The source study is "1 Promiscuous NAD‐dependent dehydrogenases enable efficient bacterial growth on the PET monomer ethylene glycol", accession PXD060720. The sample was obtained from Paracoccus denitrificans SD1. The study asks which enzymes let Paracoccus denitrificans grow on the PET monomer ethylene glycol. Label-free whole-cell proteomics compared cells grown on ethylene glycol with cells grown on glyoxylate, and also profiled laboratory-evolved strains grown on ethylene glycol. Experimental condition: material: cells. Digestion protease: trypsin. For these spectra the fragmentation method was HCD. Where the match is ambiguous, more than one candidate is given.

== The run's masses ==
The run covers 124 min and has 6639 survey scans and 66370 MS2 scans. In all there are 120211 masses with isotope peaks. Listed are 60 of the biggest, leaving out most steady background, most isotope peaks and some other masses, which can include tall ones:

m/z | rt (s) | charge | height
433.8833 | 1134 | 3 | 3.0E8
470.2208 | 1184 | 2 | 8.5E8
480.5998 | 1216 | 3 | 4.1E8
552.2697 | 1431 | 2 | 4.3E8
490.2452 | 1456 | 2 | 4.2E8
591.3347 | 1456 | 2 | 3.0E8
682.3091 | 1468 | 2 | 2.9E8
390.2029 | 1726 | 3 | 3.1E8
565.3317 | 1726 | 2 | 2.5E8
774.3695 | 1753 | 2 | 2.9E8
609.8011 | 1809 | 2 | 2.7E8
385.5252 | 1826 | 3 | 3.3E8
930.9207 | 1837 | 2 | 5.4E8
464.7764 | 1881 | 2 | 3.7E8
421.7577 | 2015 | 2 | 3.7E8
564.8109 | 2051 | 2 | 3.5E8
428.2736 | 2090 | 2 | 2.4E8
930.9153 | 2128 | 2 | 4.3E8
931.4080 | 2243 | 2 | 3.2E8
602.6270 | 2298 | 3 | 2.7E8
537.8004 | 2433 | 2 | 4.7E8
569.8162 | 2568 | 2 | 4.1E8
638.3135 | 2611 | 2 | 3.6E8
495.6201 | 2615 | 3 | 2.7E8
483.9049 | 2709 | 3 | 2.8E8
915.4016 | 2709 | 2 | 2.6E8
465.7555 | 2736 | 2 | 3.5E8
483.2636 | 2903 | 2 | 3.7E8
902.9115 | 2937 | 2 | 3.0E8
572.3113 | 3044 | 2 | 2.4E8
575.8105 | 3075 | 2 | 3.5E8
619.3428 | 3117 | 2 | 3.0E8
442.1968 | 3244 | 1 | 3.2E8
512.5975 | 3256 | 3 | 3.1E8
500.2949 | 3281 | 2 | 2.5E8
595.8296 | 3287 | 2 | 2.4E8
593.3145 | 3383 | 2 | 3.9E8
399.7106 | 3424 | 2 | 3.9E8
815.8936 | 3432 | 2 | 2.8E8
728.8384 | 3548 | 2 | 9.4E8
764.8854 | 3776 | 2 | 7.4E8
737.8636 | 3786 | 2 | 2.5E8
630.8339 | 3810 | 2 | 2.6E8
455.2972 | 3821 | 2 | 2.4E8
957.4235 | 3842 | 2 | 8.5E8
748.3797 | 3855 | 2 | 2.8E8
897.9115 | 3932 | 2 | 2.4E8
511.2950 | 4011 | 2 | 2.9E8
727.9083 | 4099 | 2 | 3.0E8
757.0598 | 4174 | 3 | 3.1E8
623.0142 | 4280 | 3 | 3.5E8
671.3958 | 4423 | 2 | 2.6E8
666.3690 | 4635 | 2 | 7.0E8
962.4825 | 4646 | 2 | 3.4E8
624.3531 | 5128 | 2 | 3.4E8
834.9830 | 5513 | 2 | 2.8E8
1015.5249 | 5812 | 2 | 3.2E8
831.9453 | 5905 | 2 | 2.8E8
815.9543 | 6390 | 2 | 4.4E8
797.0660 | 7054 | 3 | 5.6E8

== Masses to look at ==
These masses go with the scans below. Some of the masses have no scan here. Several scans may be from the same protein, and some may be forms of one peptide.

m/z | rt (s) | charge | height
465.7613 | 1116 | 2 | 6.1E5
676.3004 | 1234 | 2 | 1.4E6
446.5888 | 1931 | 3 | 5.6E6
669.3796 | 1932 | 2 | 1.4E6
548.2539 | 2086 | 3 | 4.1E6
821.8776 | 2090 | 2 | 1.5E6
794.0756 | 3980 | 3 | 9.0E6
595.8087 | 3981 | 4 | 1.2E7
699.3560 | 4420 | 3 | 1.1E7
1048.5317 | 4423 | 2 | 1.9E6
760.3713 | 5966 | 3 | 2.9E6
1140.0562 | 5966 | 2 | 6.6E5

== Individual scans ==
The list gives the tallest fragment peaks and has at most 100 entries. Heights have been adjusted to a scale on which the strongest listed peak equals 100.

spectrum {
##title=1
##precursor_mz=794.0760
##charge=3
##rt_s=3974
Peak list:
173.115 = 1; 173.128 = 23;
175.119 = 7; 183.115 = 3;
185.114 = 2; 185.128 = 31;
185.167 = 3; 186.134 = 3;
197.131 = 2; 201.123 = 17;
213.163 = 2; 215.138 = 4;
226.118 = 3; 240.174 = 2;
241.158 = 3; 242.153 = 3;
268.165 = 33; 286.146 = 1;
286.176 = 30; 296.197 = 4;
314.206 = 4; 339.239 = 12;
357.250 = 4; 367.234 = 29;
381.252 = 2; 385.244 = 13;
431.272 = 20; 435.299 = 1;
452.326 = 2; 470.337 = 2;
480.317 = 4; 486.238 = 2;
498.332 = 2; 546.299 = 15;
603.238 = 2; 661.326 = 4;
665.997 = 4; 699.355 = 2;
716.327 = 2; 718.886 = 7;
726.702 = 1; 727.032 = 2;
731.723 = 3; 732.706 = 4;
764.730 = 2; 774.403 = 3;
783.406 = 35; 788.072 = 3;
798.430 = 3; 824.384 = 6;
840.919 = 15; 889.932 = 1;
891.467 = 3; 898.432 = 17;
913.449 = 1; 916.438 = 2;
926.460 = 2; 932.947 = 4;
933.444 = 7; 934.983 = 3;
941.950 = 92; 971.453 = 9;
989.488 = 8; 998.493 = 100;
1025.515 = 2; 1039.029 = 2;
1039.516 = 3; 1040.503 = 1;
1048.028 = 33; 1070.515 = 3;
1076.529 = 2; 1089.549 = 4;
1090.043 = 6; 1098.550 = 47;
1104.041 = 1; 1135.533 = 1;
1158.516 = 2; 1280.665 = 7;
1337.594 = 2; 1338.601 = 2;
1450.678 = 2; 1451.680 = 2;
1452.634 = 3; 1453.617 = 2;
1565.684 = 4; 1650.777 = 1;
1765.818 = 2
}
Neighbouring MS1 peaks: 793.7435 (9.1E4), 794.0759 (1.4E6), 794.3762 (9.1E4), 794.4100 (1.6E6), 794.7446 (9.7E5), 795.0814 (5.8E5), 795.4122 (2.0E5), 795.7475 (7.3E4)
Rank 1: ALTVLSDDERPLVFYDDKQR (prob. 99%)
Ions assigned:
- internal-TV-28, 173.13
- y1, 175.12
- b2, 185.13
- b2 M+1, 186.13
- internal-TV, 201.12
- internal-LT, 215.14
- b3-18, 268.17
- b3, 286.18
- internal-LTV-18, 296.20
- internal-LTV, 314.21
- a4, 357.25
- b4-18, 367.23
- b4, 385.24
- y3, 431.27
- b5-18, 480.32
- y7(2+), 486.24
- b5, 498.33
- y4, 546.30
- y5, 661.33
- y11(2+), 718.89
- y18(3+), 732.71
- y12-18(2+), 774.40
- y12(2+), 783.41
- parent-18(3+), 788.07
- y6, 824.38
- y13(2+), 840.92
- y14(2+), 898.43
- y15-18(2+), 932.95
- y15-17(2+), 933.44
- y15(2+), 941.95
- y7, 971.45
- y16-18(2+), 989.49
- y16(2+), 998.49
- y17-18(2+), 1039.03
- b18(2+), 1039.52
- y17(2+), 1048.03
- y18-18(2+), 1089.55
- y18-17(2+), 1090.04
- y18(2+), 1098.55
- y10, 1280.67

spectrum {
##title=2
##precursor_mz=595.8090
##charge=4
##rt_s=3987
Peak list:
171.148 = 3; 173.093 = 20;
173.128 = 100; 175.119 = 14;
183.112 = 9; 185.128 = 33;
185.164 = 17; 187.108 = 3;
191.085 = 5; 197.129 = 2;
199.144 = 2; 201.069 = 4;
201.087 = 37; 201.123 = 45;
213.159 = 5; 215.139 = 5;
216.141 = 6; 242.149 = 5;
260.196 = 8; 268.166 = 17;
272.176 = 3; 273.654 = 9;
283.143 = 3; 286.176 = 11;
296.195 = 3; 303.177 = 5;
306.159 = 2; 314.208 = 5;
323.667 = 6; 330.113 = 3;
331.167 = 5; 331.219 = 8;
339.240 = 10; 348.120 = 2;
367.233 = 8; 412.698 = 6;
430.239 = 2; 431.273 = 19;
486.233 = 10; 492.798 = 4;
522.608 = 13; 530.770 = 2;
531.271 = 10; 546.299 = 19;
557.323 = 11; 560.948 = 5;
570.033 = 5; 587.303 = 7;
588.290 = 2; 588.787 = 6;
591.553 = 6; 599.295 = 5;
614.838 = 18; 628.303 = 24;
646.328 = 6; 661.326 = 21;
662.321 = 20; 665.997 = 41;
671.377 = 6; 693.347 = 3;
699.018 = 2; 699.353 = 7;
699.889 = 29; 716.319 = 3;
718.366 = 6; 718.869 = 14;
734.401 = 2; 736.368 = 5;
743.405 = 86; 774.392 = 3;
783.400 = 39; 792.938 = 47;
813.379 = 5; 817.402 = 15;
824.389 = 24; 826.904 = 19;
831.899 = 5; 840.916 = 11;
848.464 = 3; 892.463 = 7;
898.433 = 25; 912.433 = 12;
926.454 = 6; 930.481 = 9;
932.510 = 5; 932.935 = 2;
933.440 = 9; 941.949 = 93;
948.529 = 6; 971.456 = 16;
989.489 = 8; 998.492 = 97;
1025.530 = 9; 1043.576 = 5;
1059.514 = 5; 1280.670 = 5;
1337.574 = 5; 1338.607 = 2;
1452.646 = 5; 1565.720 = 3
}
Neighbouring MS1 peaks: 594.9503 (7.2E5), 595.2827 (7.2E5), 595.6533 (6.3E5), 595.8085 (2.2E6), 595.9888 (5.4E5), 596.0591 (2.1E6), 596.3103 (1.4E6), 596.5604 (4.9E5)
Same neutral mass as scan 1, at another charge and at about the same time. Recurring here: that scan's y7, y7(2+), y10, y12(2+), y13(2+), y14(2+), y15(2+) and y16(2+).
Rank 1: ALTVLSDDERPLVFYDDKQR (prob. 99%)
Ions assigned:
- internal-TV-28, 173.13
- y1, 175.12
- internal-TV-18, 183.11
- b2, 185.13
- internal-VL-28, 185.16
- internal-LT-18, 197.13
- internal-TV, 201.12
- internal-VL, 213.16
- internal-LT, 215.14
- y3(2+), 216.14
- b3-18, 268.17
- y4(2+), 273.65
- b3, 286.18
- internal-LTV-18, 296.20
- y2, 303.18
- internal-LTV, 314.21
- y5(2+), 331.17
- b4-18, 367.23
- y6(2+), 412.70
- y3, 431.27
- y7(2+), 486.23
- y12(3+), 522.61
- y4, 546.30
- y13(3+), 560.95
- parent-17(4+), 591.55
- y14(3+), 599.30
- y15(3+), 628.30
- y5, 661.33
- y16(3+), 666.00
- b18(3+), 693.35
- y17(3+), 699.02
- y12(2+), 783.40
- y6, 824.39
- y13(2+), 840.92
- y14(2+), 898.43
- b9-18, 926.45
- y15-17(2+), 933.44
- y15(2+), 941.95
- y7, 971.46
- y16-18(2+), 989.49
- y16(2+), 998.49
- y10, 1280.67

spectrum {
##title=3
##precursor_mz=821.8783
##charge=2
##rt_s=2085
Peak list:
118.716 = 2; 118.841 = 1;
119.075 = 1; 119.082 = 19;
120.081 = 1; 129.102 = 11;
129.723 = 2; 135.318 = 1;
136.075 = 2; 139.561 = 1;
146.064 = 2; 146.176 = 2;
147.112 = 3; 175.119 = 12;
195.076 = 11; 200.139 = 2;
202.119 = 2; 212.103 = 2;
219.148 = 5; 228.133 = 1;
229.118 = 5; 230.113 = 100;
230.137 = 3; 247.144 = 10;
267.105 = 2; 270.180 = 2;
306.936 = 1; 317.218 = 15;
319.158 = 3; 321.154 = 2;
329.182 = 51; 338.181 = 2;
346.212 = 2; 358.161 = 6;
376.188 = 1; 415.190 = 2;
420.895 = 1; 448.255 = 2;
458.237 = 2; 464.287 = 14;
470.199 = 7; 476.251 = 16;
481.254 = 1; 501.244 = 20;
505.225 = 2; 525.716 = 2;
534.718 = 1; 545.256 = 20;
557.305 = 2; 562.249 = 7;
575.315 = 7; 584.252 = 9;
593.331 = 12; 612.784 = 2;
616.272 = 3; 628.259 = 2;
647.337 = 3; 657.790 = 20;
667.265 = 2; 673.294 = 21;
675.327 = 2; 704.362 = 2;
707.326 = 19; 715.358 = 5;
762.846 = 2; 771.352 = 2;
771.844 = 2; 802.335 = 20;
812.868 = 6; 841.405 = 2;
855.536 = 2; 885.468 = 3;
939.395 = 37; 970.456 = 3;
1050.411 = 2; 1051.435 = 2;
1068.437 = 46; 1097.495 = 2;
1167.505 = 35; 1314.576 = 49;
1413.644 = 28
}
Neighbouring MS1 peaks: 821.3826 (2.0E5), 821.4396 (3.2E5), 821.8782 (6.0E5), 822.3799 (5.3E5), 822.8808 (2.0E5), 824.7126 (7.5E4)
Rank 1: TQVFVEHEGDYYR (prob. 99%)
Ions assigned:
- imm. F, 120.08
- imm. Y, 136.08
- y1, 175.12
- internal-QV-28, 200.14
- a2, 202.12
- b2-18, 212.10
- internal-VF-28, 219.15
- internal-QV, 228.13
- internal-VE, 229.12
- b2, 230.11
- internal-VF, 247.14
- y2-17, 321.15
- b3, 329.18
- y2, 338.18
- internal-VFV, 346.21
- internal-FVE, 376.19
- a4, 448.26
- b4-18, 458.24
- y7(2+), 470.20
- b4, 476.25
- y3, 501.24
- y8-18(2+), 525.72
- y8(2+), 534.72
- b5-18, 557.31
- b5, 575.32
- y9(2+), 584.25
- y4, 616.27
- y10(2+), 657.79
- y5, 673.29
- b6, 704.36
- y11(2+), 707.33
- y12-17(2+), 762.85
- y12(2+), 771.35
- y6, 802.34
- parent-18(2+), 812.87
- y7, 939.40
- b8, 970.46
- y8, 1068.44
- y9, 1167.51
- y10, 1314.58
- y11, 1413.64

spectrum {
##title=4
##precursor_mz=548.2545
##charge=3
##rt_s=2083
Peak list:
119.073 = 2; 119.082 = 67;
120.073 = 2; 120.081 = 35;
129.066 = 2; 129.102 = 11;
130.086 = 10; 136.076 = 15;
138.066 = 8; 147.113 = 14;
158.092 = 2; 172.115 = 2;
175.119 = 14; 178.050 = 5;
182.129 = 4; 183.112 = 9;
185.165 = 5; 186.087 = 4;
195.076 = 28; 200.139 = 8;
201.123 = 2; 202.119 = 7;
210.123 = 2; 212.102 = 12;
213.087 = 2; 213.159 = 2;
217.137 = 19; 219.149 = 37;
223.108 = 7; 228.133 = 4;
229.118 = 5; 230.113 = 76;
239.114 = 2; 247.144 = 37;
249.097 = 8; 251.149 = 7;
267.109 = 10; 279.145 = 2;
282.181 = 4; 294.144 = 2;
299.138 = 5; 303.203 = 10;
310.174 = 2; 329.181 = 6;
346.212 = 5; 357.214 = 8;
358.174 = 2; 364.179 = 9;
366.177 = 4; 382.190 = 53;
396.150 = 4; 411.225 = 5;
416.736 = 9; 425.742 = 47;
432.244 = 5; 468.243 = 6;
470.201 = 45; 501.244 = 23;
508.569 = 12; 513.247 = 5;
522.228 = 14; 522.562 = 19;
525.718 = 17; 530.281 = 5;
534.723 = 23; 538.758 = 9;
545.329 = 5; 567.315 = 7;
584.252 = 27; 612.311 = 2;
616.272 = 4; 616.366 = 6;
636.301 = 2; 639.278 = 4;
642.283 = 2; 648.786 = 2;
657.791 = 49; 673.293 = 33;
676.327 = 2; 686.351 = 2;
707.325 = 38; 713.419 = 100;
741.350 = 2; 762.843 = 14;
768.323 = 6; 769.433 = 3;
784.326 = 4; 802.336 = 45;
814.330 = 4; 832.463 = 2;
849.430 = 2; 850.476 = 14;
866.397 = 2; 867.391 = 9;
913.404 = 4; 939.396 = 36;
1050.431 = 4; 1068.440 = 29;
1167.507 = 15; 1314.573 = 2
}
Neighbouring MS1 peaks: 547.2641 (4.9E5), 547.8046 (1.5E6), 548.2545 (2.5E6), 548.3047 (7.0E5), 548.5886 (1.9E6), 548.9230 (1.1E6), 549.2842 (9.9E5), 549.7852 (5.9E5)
Same neutral mass as scan 3, in a different charge state and at about the same time. Shared peaks include that scan's y7(2+), y8, y8(2+), y9, y9(2+), y10, y10(2+) and y11(2+).
Rank 1: TQVFVEHEGDYYR (prob. 99%)
Ions assigned:
- imm. F, 120.08
- imm. Y, 136.08
- y1-17, 158.09
- y1, 175.12
- internal-QV-28, 200.14
- internal-VE-28, 201.12
- a2, 202.12
- b2-18, 212.10
- b2-17, 213.09
- internal-VF-28, 219.15
- internal-QV, 228.13
- internal-VE, 229.12
- b2, 230.11
- internal-EH-28, 239.11
- internal-VF, 247.14
- internal-EH-18, 249.10
- internal-EH, 267.11
- b3, 329.18
- internal-VFV, 346.21
- internal-VEH, 366.18
- internal-EHE, 396.15
- y7(2+), 470.20
- y3, 501.24
- internal-FVEH, 513.25
- y8-18(2+), 525.72
- y8(2+), 534.72
- y9(2+), 584.25
- y4, 616.27
- y10-18(2+), 648.79
- y10(2+), 657.79
- y5, 673.29
- b6-18, 686.35
- y11(2+), 707.33
- y12-17(2+), 762.84
- y6-18, 784.33
- y6, 802.34
- y7, 939.40
- y8-18, 1050.43
- y8, 1068.44
- y9, 1167.51
- y10, 1314.57
Probably co-isolated: MLHPALEGVK (2+, m/z 547.80): y1 147.11, y3 303.20, b3 382.19, y4 432.24, y5 545.33, y6 616.37, y7 713.42, b8 849.43, y8 850.48

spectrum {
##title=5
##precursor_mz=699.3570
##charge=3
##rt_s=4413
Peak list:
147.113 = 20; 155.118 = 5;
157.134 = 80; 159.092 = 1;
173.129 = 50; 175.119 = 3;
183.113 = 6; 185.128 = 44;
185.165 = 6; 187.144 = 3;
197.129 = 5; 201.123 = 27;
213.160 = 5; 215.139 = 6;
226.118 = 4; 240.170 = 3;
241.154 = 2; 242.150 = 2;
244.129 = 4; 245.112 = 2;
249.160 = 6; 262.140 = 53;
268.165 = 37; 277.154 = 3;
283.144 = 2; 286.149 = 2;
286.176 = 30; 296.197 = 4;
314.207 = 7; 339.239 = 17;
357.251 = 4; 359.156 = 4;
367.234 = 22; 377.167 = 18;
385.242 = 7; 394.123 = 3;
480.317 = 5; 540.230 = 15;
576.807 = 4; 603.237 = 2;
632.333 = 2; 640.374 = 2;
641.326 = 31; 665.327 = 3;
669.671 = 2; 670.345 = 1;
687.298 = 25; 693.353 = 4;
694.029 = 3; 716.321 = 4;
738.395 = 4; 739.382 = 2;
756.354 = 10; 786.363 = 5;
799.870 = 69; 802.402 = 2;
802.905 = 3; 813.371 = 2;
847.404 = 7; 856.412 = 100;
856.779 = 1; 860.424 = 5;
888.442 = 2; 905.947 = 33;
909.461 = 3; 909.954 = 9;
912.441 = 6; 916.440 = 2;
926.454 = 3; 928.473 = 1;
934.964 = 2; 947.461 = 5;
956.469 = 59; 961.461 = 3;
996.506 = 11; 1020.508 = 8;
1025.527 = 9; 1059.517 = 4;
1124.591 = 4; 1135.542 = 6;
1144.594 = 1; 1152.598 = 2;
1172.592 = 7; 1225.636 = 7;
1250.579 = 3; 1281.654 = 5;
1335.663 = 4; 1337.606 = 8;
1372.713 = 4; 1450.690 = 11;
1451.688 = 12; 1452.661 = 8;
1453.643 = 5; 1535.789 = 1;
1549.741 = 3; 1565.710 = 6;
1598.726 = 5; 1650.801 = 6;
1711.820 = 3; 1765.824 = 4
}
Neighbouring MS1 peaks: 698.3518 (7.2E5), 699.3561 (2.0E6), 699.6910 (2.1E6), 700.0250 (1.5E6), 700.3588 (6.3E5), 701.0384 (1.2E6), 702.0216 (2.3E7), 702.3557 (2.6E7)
Relative to scan 1, this peptide measures about 284.16 Da lighter. Recurring here: scan 1's b2, b3 and b4. Moved by the same mass: scan 1's y3 to 147.11 (y1 here), y4 to 262.14 (y2 here), y5 to 377.17 (y3 here), y6 to 540.23 (y4 here), y7 to 687.30 (y5 here).
Rank 1: ALTVLSDDERPLVFYDDK (prob. 99%)
Ions assigned:
- y1, 147.11
- a2, 157.13
- internal-TV-28, 173.13
- internal-TV-18, 183.11
- b2, 185.13
- internal-VL-28, 185.17
- internal-LT-28, 187.14
- internal-LT-18, 197.13
- internal-TV, 201.12
- internal-VL, 213.16
- internal-LT, 215.14
- y2-18, 244.13
- y2-17, 245.11
- y2, 262.14
- b3-18, 268.17
- internal-ER, 286.15
- b3, 286.18
- internal-LTV-18, 296.20
- internal-LTV, 314.21
- a4, 357.25
- y3-18, 359.16
- b4-18, 367.23
- y3, 377.17
- b4, 385.24
- internal-YDD, 394.12
- b5-18, 480.32
- y4, 540.23
- y9(2+), 576.81
- y10(2+), 641.33
- y5, 687.30
- parent-18(3+), 693.35
- y12(2+), 756.35
- y6, 786.36
- y13(2+), 799.87
- y14-18(2+), 847.40
- y14(2+), 856.41
- y15(2+), 905.95
- b9-18, 926.45
- y16-18(2+), 947.46
- y16(2+), 956.47
- y8, 996.51
- y9, 1152.60
- y10, 1281.65
- y13, 1598.73
- y14, 1711.82

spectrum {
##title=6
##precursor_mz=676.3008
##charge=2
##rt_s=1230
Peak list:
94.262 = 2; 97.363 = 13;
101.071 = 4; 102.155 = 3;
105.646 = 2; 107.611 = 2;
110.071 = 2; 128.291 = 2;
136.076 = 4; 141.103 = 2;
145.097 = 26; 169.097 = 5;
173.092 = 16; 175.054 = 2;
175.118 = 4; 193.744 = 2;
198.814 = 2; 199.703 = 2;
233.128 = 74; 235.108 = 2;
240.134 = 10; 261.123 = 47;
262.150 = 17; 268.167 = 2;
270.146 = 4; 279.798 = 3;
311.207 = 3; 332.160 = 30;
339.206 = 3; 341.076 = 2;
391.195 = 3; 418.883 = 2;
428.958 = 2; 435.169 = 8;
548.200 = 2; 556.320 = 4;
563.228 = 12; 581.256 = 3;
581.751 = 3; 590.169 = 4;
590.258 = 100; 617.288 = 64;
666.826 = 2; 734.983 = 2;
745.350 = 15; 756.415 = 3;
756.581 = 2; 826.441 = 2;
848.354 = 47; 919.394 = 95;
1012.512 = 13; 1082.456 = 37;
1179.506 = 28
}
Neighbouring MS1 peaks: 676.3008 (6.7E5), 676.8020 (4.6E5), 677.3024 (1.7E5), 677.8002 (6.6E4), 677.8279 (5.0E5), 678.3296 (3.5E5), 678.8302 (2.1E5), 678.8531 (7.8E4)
Rank 1: TAPYACQPEESR (prob. 90%)
Ions assigned:
- imm. Q, 101.07
- imm. Y, 136.08
- internal-AP-28, 141.10
- a2, 145.10
- internal-AP, 169.10
- b2, 173.09
- internal-AC, 175.05
- y1, 175.12
- internal-PY-28, 233.13
- internal-YA, 235.11
- internal-PY, 261.12
- y2, 262.15
- b3, 270.15
- internal-APY, 332.16
- y3, 391.20
- internal-PYAC, 435.17
- internal-PYACQ, 563.23
- y10-18(2+), 581.26
- y10-17(2+), 581.75
- y10(2+), 590.26
- y5, 617.29
- y6, 745.35
- y7, 848.35
- y8, 919.39
- y9, 1082.46
- y10, 1179.51

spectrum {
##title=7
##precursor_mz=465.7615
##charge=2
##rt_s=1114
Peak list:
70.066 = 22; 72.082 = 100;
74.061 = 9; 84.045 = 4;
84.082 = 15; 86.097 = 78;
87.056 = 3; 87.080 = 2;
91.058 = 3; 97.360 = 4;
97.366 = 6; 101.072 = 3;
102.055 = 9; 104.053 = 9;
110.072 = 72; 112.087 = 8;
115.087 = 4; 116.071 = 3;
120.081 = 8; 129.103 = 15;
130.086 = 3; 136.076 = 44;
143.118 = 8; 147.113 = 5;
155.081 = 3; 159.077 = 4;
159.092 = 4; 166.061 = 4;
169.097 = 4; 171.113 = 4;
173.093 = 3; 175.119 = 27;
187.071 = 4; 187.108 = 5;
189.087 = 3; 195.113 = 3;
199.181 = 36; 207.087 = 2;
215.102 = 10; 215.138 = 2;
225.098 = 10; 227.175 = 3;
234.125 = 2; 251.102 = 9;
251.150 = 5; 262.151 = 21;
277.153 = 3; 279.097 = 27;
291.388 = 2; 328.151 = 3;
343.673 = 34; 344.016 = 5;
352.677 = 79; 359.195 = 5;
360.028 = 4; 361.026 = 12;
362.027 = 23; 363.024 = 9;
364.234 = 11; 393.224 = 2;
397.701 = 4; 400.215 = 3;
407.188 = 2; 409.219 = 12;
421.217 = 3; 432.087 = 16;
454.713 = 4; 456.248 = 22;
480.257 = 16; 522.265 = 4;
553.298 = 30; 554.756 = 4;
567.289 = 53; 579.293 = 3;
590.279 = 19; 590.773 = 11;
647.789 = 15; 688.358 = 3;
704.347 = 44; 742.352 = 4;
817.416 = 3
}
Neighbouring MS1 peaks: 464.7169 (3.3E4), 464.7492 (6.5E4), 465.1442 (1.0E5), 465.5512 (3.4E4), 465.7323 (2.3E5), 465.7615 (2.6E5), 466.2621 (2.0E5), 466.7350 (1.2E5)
Rank 1: IIHSSAFR (prob. 99%)
Ions assigned:
- imm. L/I, 86.10
- imm. H, 110.07
- imm. R-17, 112.09
- imm. F, 120.08
- internal-SA, 159.08
- y1, 175.12
- a2, 199.18
- internal-HS-18, 207.09
- internal-HS, 225.10
- b2, 227.18
- internal-IH, 251.15
- y6-18(2+), 343.67
- y6(2+), 352.68
- b3, 364.23
- y3, 393.22
- y7-18(2+), 400.22
- y7(2+), 409.22
- y4, 480.26
- y5, 567.29
- y6, 704.35

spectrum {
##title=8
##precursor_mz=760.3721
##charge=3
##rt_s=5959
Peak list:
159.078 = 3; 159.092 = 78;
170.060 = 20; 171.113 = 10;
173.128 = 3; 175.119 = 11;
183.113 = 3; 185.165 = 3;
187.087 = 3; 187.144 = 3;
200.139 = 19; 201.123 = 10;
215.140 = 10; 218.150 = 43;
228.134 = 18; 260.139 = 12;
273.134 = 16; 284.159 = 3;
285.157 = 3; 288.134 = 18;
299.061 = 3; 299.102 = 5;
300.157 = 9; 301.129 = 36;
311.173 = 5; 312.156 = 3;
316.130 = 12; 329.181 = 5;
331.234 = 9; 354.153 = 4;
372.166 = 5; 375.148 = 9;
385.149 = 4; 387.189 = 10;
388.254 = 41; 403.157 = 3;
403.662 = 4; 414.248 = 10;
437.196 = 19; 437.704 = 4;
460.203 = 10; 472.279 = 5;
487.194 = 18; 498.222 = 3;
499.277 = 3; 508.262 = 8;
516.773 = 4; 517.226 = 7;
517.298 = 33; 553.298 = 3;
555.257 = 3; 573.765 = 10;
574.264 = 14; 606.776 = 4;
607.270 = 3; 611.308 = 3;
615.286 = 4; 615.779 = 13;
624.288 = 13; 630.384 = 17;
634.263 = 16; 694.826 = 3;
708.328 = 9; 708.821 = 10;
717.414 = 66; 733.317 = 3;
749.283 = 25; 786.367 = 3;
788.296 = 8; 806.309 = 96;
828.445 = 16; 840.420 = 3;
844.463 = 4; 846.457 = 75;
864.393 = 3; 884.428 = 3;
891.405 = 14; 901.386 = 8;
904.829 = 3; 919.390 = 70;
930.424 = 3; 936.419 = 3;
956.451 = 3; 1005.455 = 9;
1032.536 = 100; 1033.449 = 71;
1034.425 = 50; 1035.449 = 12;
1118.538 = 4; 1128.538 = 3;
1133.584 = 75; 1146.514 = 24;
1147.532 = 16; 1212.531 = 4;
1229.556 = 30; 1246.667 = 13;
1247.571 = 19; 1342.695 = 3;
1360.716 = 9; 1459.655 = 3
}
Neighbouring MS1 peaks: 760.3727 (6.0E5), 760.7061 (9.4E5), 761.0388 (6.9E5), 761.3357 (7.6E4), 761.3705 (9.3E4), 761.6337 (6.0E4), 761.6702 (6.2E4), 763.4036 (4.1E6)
Rank 1: HYADFDGLNLTWESLEGIAK (prob. 99%)
Ions assigned:
- imm. W, 159.09
- internal-GL, 171.11
- internal-LT-28, 187.14
- y2-18, 200.14
- y2-17, 201.12
- internal-LT, 215.14
- y2, 218.15
- internal-LN, 228.13
- internal-TW-28, 260.14
- a2, 273.13
- internal-GLN, 285.16
- internal-TW, 288.13
- internal-LEG, 300.16
- b2, 301.13
- internal-NLT-18, 311.17
- internal-WE, 316.13
- internal-NLT, 329.18
- y3, 331.23
- b3-18, 354.15
- b3, 372.17
- b6(2+), 375.15
- internal-SLEG, 387.19
- y4, 388.25
- b7(2+), 403.66
- b8(2+), 460.20
- b4, 487.19
- y9-17(2+), 508.26
- y9(2+), 516.77
- b9(2+), 517.23
- y5, 517.30
- b10(2+), 573.77
- b10(2+) M+1, 574.26
- b11-18(2+), 615.29
- b11-17(2+), 615.78
- b11(2+), 624.29
- y6, 630.38
- b5, 634.26
- b12-18(2+), 708.33
- b12-17(2+), 708.82
- y7, 717.41
- b6, 749.28
- b7-18, 788.30
- b7, 806.31
- y8-18, 828.45
- y8, 846.46
- a8, 891.41
- b8-18, 901.39
- b8, 919.39
- y9, 1032.54
- y10, 1133.58
- b10, 1146.51
- b11-18, 1229.56
- y11, 1246.67
- b11, 1247.57
- y12-18, 1342.70
- y12, 1360.72

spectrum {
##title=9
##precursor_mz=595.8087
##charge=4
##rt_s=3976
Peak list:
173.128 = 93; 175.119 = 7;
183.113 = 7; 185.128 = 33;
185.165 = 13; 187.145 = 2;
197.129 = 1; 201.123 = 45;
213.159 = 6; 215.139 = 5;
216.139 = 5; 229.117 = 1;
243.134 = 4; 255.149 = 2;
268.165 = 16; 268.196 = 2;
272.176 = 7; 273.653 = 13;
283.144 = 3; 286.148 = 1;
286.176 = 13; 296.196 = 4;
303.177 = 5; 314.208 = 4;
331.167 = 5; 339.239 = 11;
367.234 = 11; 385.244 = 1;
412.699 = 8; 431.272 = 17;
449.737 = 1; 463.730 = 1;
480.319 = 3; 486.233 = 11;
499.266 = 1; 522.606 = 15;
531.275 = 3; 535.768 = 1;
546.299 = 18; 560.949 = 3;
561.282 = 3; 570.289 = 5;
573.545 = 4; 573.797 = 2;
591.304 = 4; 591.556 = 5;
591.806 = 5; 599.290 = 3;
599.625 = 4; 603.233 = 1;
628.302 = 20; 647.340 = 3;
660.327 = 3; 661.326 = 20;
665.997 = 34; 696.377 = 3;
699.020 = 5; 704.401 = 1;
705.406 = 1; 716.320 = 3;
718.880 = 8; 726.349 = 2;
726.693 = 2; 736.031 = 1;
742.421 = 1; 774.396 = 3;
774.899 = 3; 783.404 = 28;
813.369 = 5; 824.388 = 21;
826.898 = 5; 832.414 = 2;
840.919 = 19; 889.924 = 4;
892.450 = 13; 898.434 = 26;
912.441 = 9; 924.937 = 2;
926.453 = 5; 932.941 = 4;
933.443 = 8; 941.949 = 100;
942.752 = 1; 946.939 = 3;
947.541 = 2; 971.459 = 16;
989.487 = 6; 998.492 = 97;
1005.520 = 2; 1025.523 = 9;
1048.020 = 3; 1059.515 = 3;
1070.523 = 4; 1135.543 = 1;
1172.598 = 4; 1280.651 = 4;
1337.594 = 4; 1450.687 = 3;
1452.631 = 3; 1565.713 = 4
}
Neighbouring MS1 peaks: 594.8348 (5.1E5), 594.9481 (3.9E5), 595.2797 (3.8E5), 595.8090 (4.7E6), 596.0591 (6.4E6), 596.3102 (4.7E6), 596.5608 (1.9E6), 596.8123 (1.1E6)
The same neutral mass as scan 1, in a different charge state and at about the same time. Recurring here: that scan's y10, y11(2+), y12(2+), y13(2+), y14(2+), y15(2+), y16(2+) and y17(2+).
Rank 1: ALTVLSDDERPLVFYDDKQR (prob. 99%)
Ions assigned:
- internal-TV-28, 173.13
- y1, 175.12
- internal-TV-18, 183.11
- b2, 185.13
- internal-VL-28, 185.17
- internal-LT-28, 187.15
- internal-LT-18, 197.13
- internal-TV, 201.12
- internal-VL, 213.16
- internal-LT, 215.14
- y3(2+), 216.14
- b3-18, 268.17
- y4(2+), 273.65
- y2-17, 286.15
- b3, 286.18
- internal-LTV-18, 296.20
- y2, 303.18
- internal-LTV, 314.21
- y5(2+), 331.17
- b4-18, 367.23
- b4, 385.24
- y6(2+), 412.70
- y3, 431.27
- b5-18, 480.32
- y7(2+), 486.23
- y12(3+), 522.61
- y8(2+), 535.77
- y4, 546.30
- y13(3+), 560.95
- y13(3+) M+1, 561.28
- parent-18(4+), 591.30
- parent-17(4+), 591.56
- parent-17(4+) M+1, 591.81
- y14(3+), 599.29
- y14(3+) M+1, 599.63
- y15(3+), 628.30
- b12-17(2+), 647.34
- y5, 661.33
- y16(3+), 666.00
- b13-18(2+), 696.38
- y17(3+), 699.02
- y11(2+), 718.88
- b19(3+), 736.03
- y12-18(2+), 774.40
- y12-17(2+), 774.90
- y12(2+), 783.40
- y6, 824.39
- y13-17(2+), 832.41
- y13(2+), 840.92
- y14-17(2+), 889.92
- y14(2+), 898.43
- b9-18, 926.45
- y15-18(2+), 932.94
- y15-17(2+), 933.44
- y15(2+), 941.95
- y7, 971.46
- y16-18(2+), 989.49
- y16(2+), 998.49
- y17(2+), 1048.02
- y8, 1070.52
- y10, 1280.65

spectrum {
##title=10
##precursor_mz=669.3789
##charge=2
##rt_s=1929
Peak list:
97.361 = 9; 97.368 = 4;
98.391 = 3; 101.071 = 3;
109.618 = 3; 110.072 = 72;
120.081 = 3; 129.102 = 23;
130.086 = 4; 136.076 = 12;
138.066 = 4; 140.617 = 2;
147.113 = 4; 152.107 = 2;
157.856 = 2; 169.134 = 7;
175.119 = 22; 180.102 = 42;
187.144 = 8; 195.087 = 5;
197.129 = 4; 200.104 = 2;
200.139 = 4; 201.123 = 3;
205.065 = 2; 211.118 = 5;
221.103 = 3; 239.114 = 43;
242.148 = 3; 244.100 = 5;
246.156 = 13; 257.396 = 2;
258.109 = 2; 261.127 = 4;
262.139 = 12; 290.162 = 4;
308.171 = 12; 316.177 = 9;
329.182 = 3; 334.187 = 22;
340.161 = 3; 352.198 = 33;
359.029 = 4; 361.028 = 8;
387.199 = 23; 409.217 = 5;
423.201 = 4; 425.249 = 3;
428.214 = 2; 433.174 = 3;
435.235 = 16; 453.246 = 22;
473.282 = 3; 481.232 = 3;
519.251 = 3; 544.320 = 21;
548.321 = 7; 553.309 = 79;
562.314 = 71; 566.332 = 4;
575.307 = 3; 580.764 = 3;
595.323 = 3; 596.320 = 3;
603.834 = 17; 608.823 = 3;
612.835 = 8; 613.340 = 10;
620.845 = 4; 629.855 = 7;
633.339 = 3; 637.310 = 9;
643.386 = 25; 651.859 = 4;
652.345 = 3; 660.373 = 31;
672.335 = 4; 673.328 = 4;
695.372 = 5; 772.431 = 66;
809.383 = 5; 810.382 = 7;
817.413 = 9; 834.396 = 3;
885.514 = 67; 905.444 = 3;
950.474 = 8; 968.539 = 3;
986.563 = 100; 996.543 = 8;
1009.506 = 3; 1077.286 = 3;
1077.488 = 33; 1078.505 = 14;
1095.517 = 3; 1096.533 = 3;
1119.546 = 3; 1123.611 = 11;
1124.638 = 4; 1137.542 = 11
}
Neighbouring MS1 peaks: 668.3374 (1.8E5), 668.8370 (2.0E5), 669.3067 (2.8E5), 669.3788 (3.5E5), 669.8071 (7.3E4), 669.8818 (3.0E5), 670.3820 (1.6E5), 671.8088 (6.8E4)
Rank 1: LTHTIEVAQVAR (prob. 99%)
Ions assigned:
- imm. Q, 101.07
- imm. H, 110.07
- y1, 175.12
- a2, 187.14
- b2-18, 197.13
- internal-AQ, 200.10
- internal-TH-28, 211.12
- internal-TH-18, 221.10
- internal-TH, 239.11
- y2, 246.16
- b3-18, 334.19
- internal-THT, 340.16
- b3, 352.20
- a4, 425.25
- b4-18, 435.24
- b4, 453.25
- y4, 473.28
- y5, 544.32
- b5-18, 548.32
- y10-18(2+), 553.31
- y10(2+), 562.31
- b5, 566.33
- y11-18(2+), 603.83
- y11(2+), 612.84
- y11(2+) M+1, 613.34
- y6, 643.39
- parent-18(2+), 660.37
- b6, 695.37
- y7, 772.43
- y8, 885.51
- y9, 986.56
- y10, 1123.61
Probably co-isolated: GAIGEVHGLDPDR (2+, m/z 668.34): b3 242.15, y3 387.20, b5 428.21, y6 672.34

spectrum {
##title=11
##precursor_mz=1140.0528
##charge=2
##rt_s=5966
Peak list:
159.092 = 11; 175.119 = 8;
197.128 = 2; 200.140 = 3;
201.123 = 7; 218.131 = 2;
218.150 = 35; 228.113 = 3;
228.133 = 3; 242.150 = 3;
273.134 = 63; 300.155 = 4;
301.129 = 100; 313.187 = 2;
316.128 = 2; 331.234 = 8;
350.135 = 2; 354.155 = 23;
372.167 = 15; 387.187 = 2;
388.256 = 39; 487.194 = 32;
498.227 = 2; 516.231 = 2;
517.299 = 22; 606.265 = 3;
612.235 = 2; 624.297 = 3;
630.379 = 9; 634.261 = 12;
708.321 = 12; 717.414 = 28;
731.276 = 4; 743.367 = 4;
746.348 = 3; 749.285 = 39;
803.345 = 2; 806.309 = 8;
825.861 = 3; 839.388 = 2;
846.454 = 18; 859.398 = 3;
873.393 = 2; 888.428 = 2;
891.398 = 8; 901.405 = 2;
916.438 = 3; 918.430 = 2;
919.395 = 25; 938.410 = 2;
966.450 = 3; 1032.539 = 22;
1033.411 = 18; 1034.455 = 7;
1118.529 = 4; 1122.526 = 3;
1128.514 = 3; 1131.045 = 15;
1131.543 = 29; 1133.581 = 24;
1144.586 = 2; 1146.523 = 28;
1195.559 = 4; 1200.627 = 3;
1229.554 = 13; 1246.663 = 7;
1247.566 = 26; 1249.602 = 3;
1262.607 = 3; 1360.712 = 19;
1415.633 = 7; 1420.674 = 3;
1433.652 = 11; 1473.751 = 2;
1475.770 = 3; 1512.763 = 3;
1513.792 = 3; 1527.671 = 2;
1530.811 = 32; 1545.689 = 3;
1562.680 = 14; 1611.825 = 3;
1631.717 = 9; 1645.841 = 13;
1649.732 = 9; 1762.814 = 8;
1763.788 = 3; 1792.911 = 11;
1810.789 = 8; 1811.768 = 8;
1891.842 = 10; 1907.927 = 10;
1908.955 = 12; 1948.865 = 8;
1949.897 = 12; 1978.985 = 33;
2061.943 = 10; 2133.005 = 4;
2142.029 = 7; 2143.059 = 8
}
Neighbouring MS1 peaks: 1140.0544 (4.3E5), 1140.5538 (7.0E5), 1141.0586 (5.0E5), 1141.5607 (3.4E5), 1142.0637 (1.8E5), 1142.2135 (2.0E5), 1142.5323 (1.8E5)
The same neutral mass as scan 8, at another charge and at about the same time. Shared peaks include that scan's y5, y6, y7, y8, y9, y10, y11 and y12.
Rank 1: HYADFDGLNLTWESLEGIAK (prob. 99%)
Ions assigned:
- imm. W, 159.09
- y2-18, 200.14
- y2-17, 201.12
- y2, 218.15
- internal-LN, 228.13
- internal-GIA, 242.15
- a2, 273.13
- internal-LEG, 300.16
- b2, 301.13
- internal-WE, 316.13
- y3, 331.23
- internal-YAD, 350.14
- b3-18, 354.16
- b3, 372.17
- internal-SLEG, 387.19
- y4, 388.26
- b4, 487.19
- y5, 517.30
- a5, 606.27
- b11(2+), 624.30
- y6, 630.38
- b5, 634.26
- b12-18(2+), 708.32
- y7, 717.41
- b6-18, 731.28
- b6, 749.29
- b7, 806.31
- y8, 846.45
- b15-17(2+), 873.39
- a8, 891.40
- b8, 919.40
- y9, 1032.54
- a10, 1118.53
- b10-18, 1128.51
- parent-18(2+), 1131.05
- parent-17(2+), 1131.54
- y10, 1133.58
- b10, 1146.52
- b11-18, 1229.55
- y11, 1246.66
- b11, 1247.57
- y12, 1360.71
- b12-18, 1415.63
- b12, 1433.65
- y14-17, 1513.79
- y14, 1530.81
- b13-17, 1545.69
- b13, 1562.68
- b14-18, 1631.72
- y15, 1645.84
- b14, 1649.73
- b15, 1762.81
- y16, 1792.91
- b16, 1891.84
- y17, 1907.93
- b17, 1948.87
- y18, 1978.99
- b18, 2061.94
- b19, 2133.01
- y19, 2142.03

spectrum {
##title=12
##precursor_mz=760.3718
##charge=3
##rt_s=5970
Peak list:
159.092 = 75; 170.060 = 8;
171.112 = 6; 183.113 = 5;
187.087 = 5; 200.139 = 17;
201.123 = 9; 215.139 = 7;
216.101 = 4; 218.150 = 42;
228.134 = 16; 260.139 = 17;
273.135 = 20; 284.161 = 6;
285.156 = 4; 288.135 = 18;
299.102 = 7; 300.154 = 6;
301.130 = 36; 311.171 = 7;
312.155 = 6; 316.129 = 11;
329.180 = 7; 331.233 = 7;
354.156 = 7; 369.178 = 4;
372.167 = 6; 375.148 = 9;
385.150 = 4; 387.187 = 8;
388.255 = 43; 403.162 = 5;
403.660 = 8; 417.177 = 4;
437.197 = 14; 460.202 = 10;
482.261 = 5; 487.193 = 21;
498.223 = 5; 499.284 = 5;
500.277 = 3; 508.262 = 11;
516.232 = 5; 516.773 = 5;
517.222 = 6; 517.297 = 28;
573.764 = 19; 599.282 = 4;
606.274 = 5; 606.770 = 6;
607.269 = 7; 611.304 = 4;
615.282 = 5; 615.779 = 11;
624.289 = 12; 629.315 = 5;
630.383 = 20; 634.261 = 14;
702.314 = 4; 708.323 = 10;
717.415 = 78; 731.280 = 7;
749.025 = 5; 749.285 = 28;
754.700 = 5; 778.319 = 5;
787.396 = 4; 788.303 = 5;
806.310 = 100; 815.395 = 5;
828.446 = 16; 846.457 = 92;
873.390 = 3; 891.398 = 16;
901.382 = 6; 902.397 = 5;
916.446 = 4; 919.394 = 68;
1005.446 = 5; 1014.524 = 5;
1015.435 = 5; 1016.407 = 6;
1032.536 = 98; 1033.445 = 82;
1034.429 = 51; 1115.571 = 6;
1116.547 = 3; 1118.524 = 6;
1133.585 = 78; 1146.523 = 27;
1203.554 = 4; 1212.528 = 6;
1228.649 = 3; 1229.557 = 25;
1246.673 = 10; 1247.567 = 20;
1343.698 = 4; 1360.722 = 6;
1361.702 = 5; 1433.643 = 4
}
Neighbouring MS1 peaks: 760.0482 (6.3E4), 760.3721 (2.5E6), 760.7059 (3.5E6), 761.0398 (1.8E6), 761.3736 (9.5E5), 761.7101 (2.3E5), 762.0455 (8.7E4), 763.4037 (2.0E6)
The same precursor as scan 8 and at about the same time. The peaks in common include that scan's y6, y7, y8, y9, y9(2+), y10, y11 and y12.
Rank 1: HYADFDGLNLTWESLEGIAK (prob. 99%)
Ions assigned:
- imm. W, 159.09
- internal-GL, 171.11
- y2-18, 200.14
- y2-17, 201.12
- internal-LT, 215.14
- y2, 218.15
- internal-LN, 228.13
- internal-TW-28, 260.14
- a2, 273.14
- internal-GLN, 285.16
- internal-TW, 288.14
- internal-LEG, 300.15
- b2, 301.13
- internal-NLT-18, 311.17
- internal-WE, 316.13
- internal-NLT, 329.18
- y3, 331.23
- b3-18, 354.16
- b3, 372.17
- b6(2+), 375.15
- internal-WES-18, 385.15
- internal-SLEG, 387.19
- y4, 388.26
- internal-WES, 403.16
- b7(2+), 403.66
- internal-TWE, 417.18
- b8(2+), 460.20
- b4, 487.19
- y5-18, 499.28
- y5-17, 500.28
- y9-17(2+), 508.26
- y9(2+), 516.77
- b9(2+), 517.22
- y5, 517.30
- b10(2+), 573.76
- b11-18(2+), 615.28
- b11-17(2+), 615.78
- b11(2+), 624.29
- y6, 630.38
- b5, 634.26
- b12-18(2+), 708.32
- y7, 717.42
- b6-18, 731.28
- b6, 749.29
- parent-17(3+), 754.70
- a7, 778.32
- b7-18, 788.30
- b7, 806.31
- y8-18, 828.45
- y8, 846.46
- b15-17(2+), 873.39
- a8, 891.40
- b8-18, 901.38
- b8, 919.39
- a9, 1005.45
- y9-18, 1014.52
- b9-18, 1015.44
- b9-17, 1016.41
- y9, 1032.54
- b9, 1033.45
- y10-18, 1115.57
- y10-17, 1116.55
- a10, 1118.52
- y10, 1133.59
- b10, 1146.52
- y11-18, 1228.65
- b11-18, 1229.56
- y11, 1246.67
- b11, 1247.57
- y12, 1360.72
- b12, 1433.64

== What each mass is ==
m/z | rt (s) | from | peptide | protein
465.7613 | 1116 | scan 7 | IIHSSAFR | Pden_0927
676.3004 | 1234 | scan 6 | TAPYACQPEESR | Pden_0927
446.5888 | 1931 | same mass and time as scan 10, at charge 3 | LTHTIEVAQVAR | Pden_0927
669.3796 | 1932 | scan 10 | LTHTIEVAQVAR | Pden_0927
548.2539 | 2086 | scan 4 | TQVFVEHEGDYYR | Pden_0927
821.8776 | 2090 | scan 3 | TQVFVEHEGDYYR | Pden_0927
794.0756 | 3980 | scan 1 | ALTVLSDDERPLVFYDDKQR | ABC transporter related protein (A1B1G9)
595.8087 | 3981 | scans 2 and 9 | ALTVLSDDERPLVFYDDKQR | ABC transporter related protein (A1B1G9)
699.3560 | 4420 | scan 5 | ALTVLSDDERPLVFYDDK | ABC transporter related protein (A1B1G9)
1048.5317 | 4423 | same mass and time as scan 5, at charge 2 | ALTVLSDDERPLVFYDDK | ABC transporter related protein (A1B1G9)
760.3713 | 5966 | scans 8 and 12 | HYADFDGLNLTWESLEGIAK | Pden_0927
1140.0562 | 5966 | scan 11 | HYADFDGLNLTWESLEGIAK | Pden_0927

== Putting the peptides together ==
- Scans 1, 2, 5 and 9: 2 peptides of ABC transporter related protein (Pden_1258, A1B1G9). These scans cover residues 260-279 of its 289 residues.
- Scans 3, 4, 6, 7, 8, 10, 11 and 12: 5 peptides of Deoxyguanosinetriphosphate triphosphohydrolase-like protein (Pden_0927, A1B0J4). These scans cover residues 2-13, 35-42, 48-60, 63-74 and 135-154 of its 378 residues.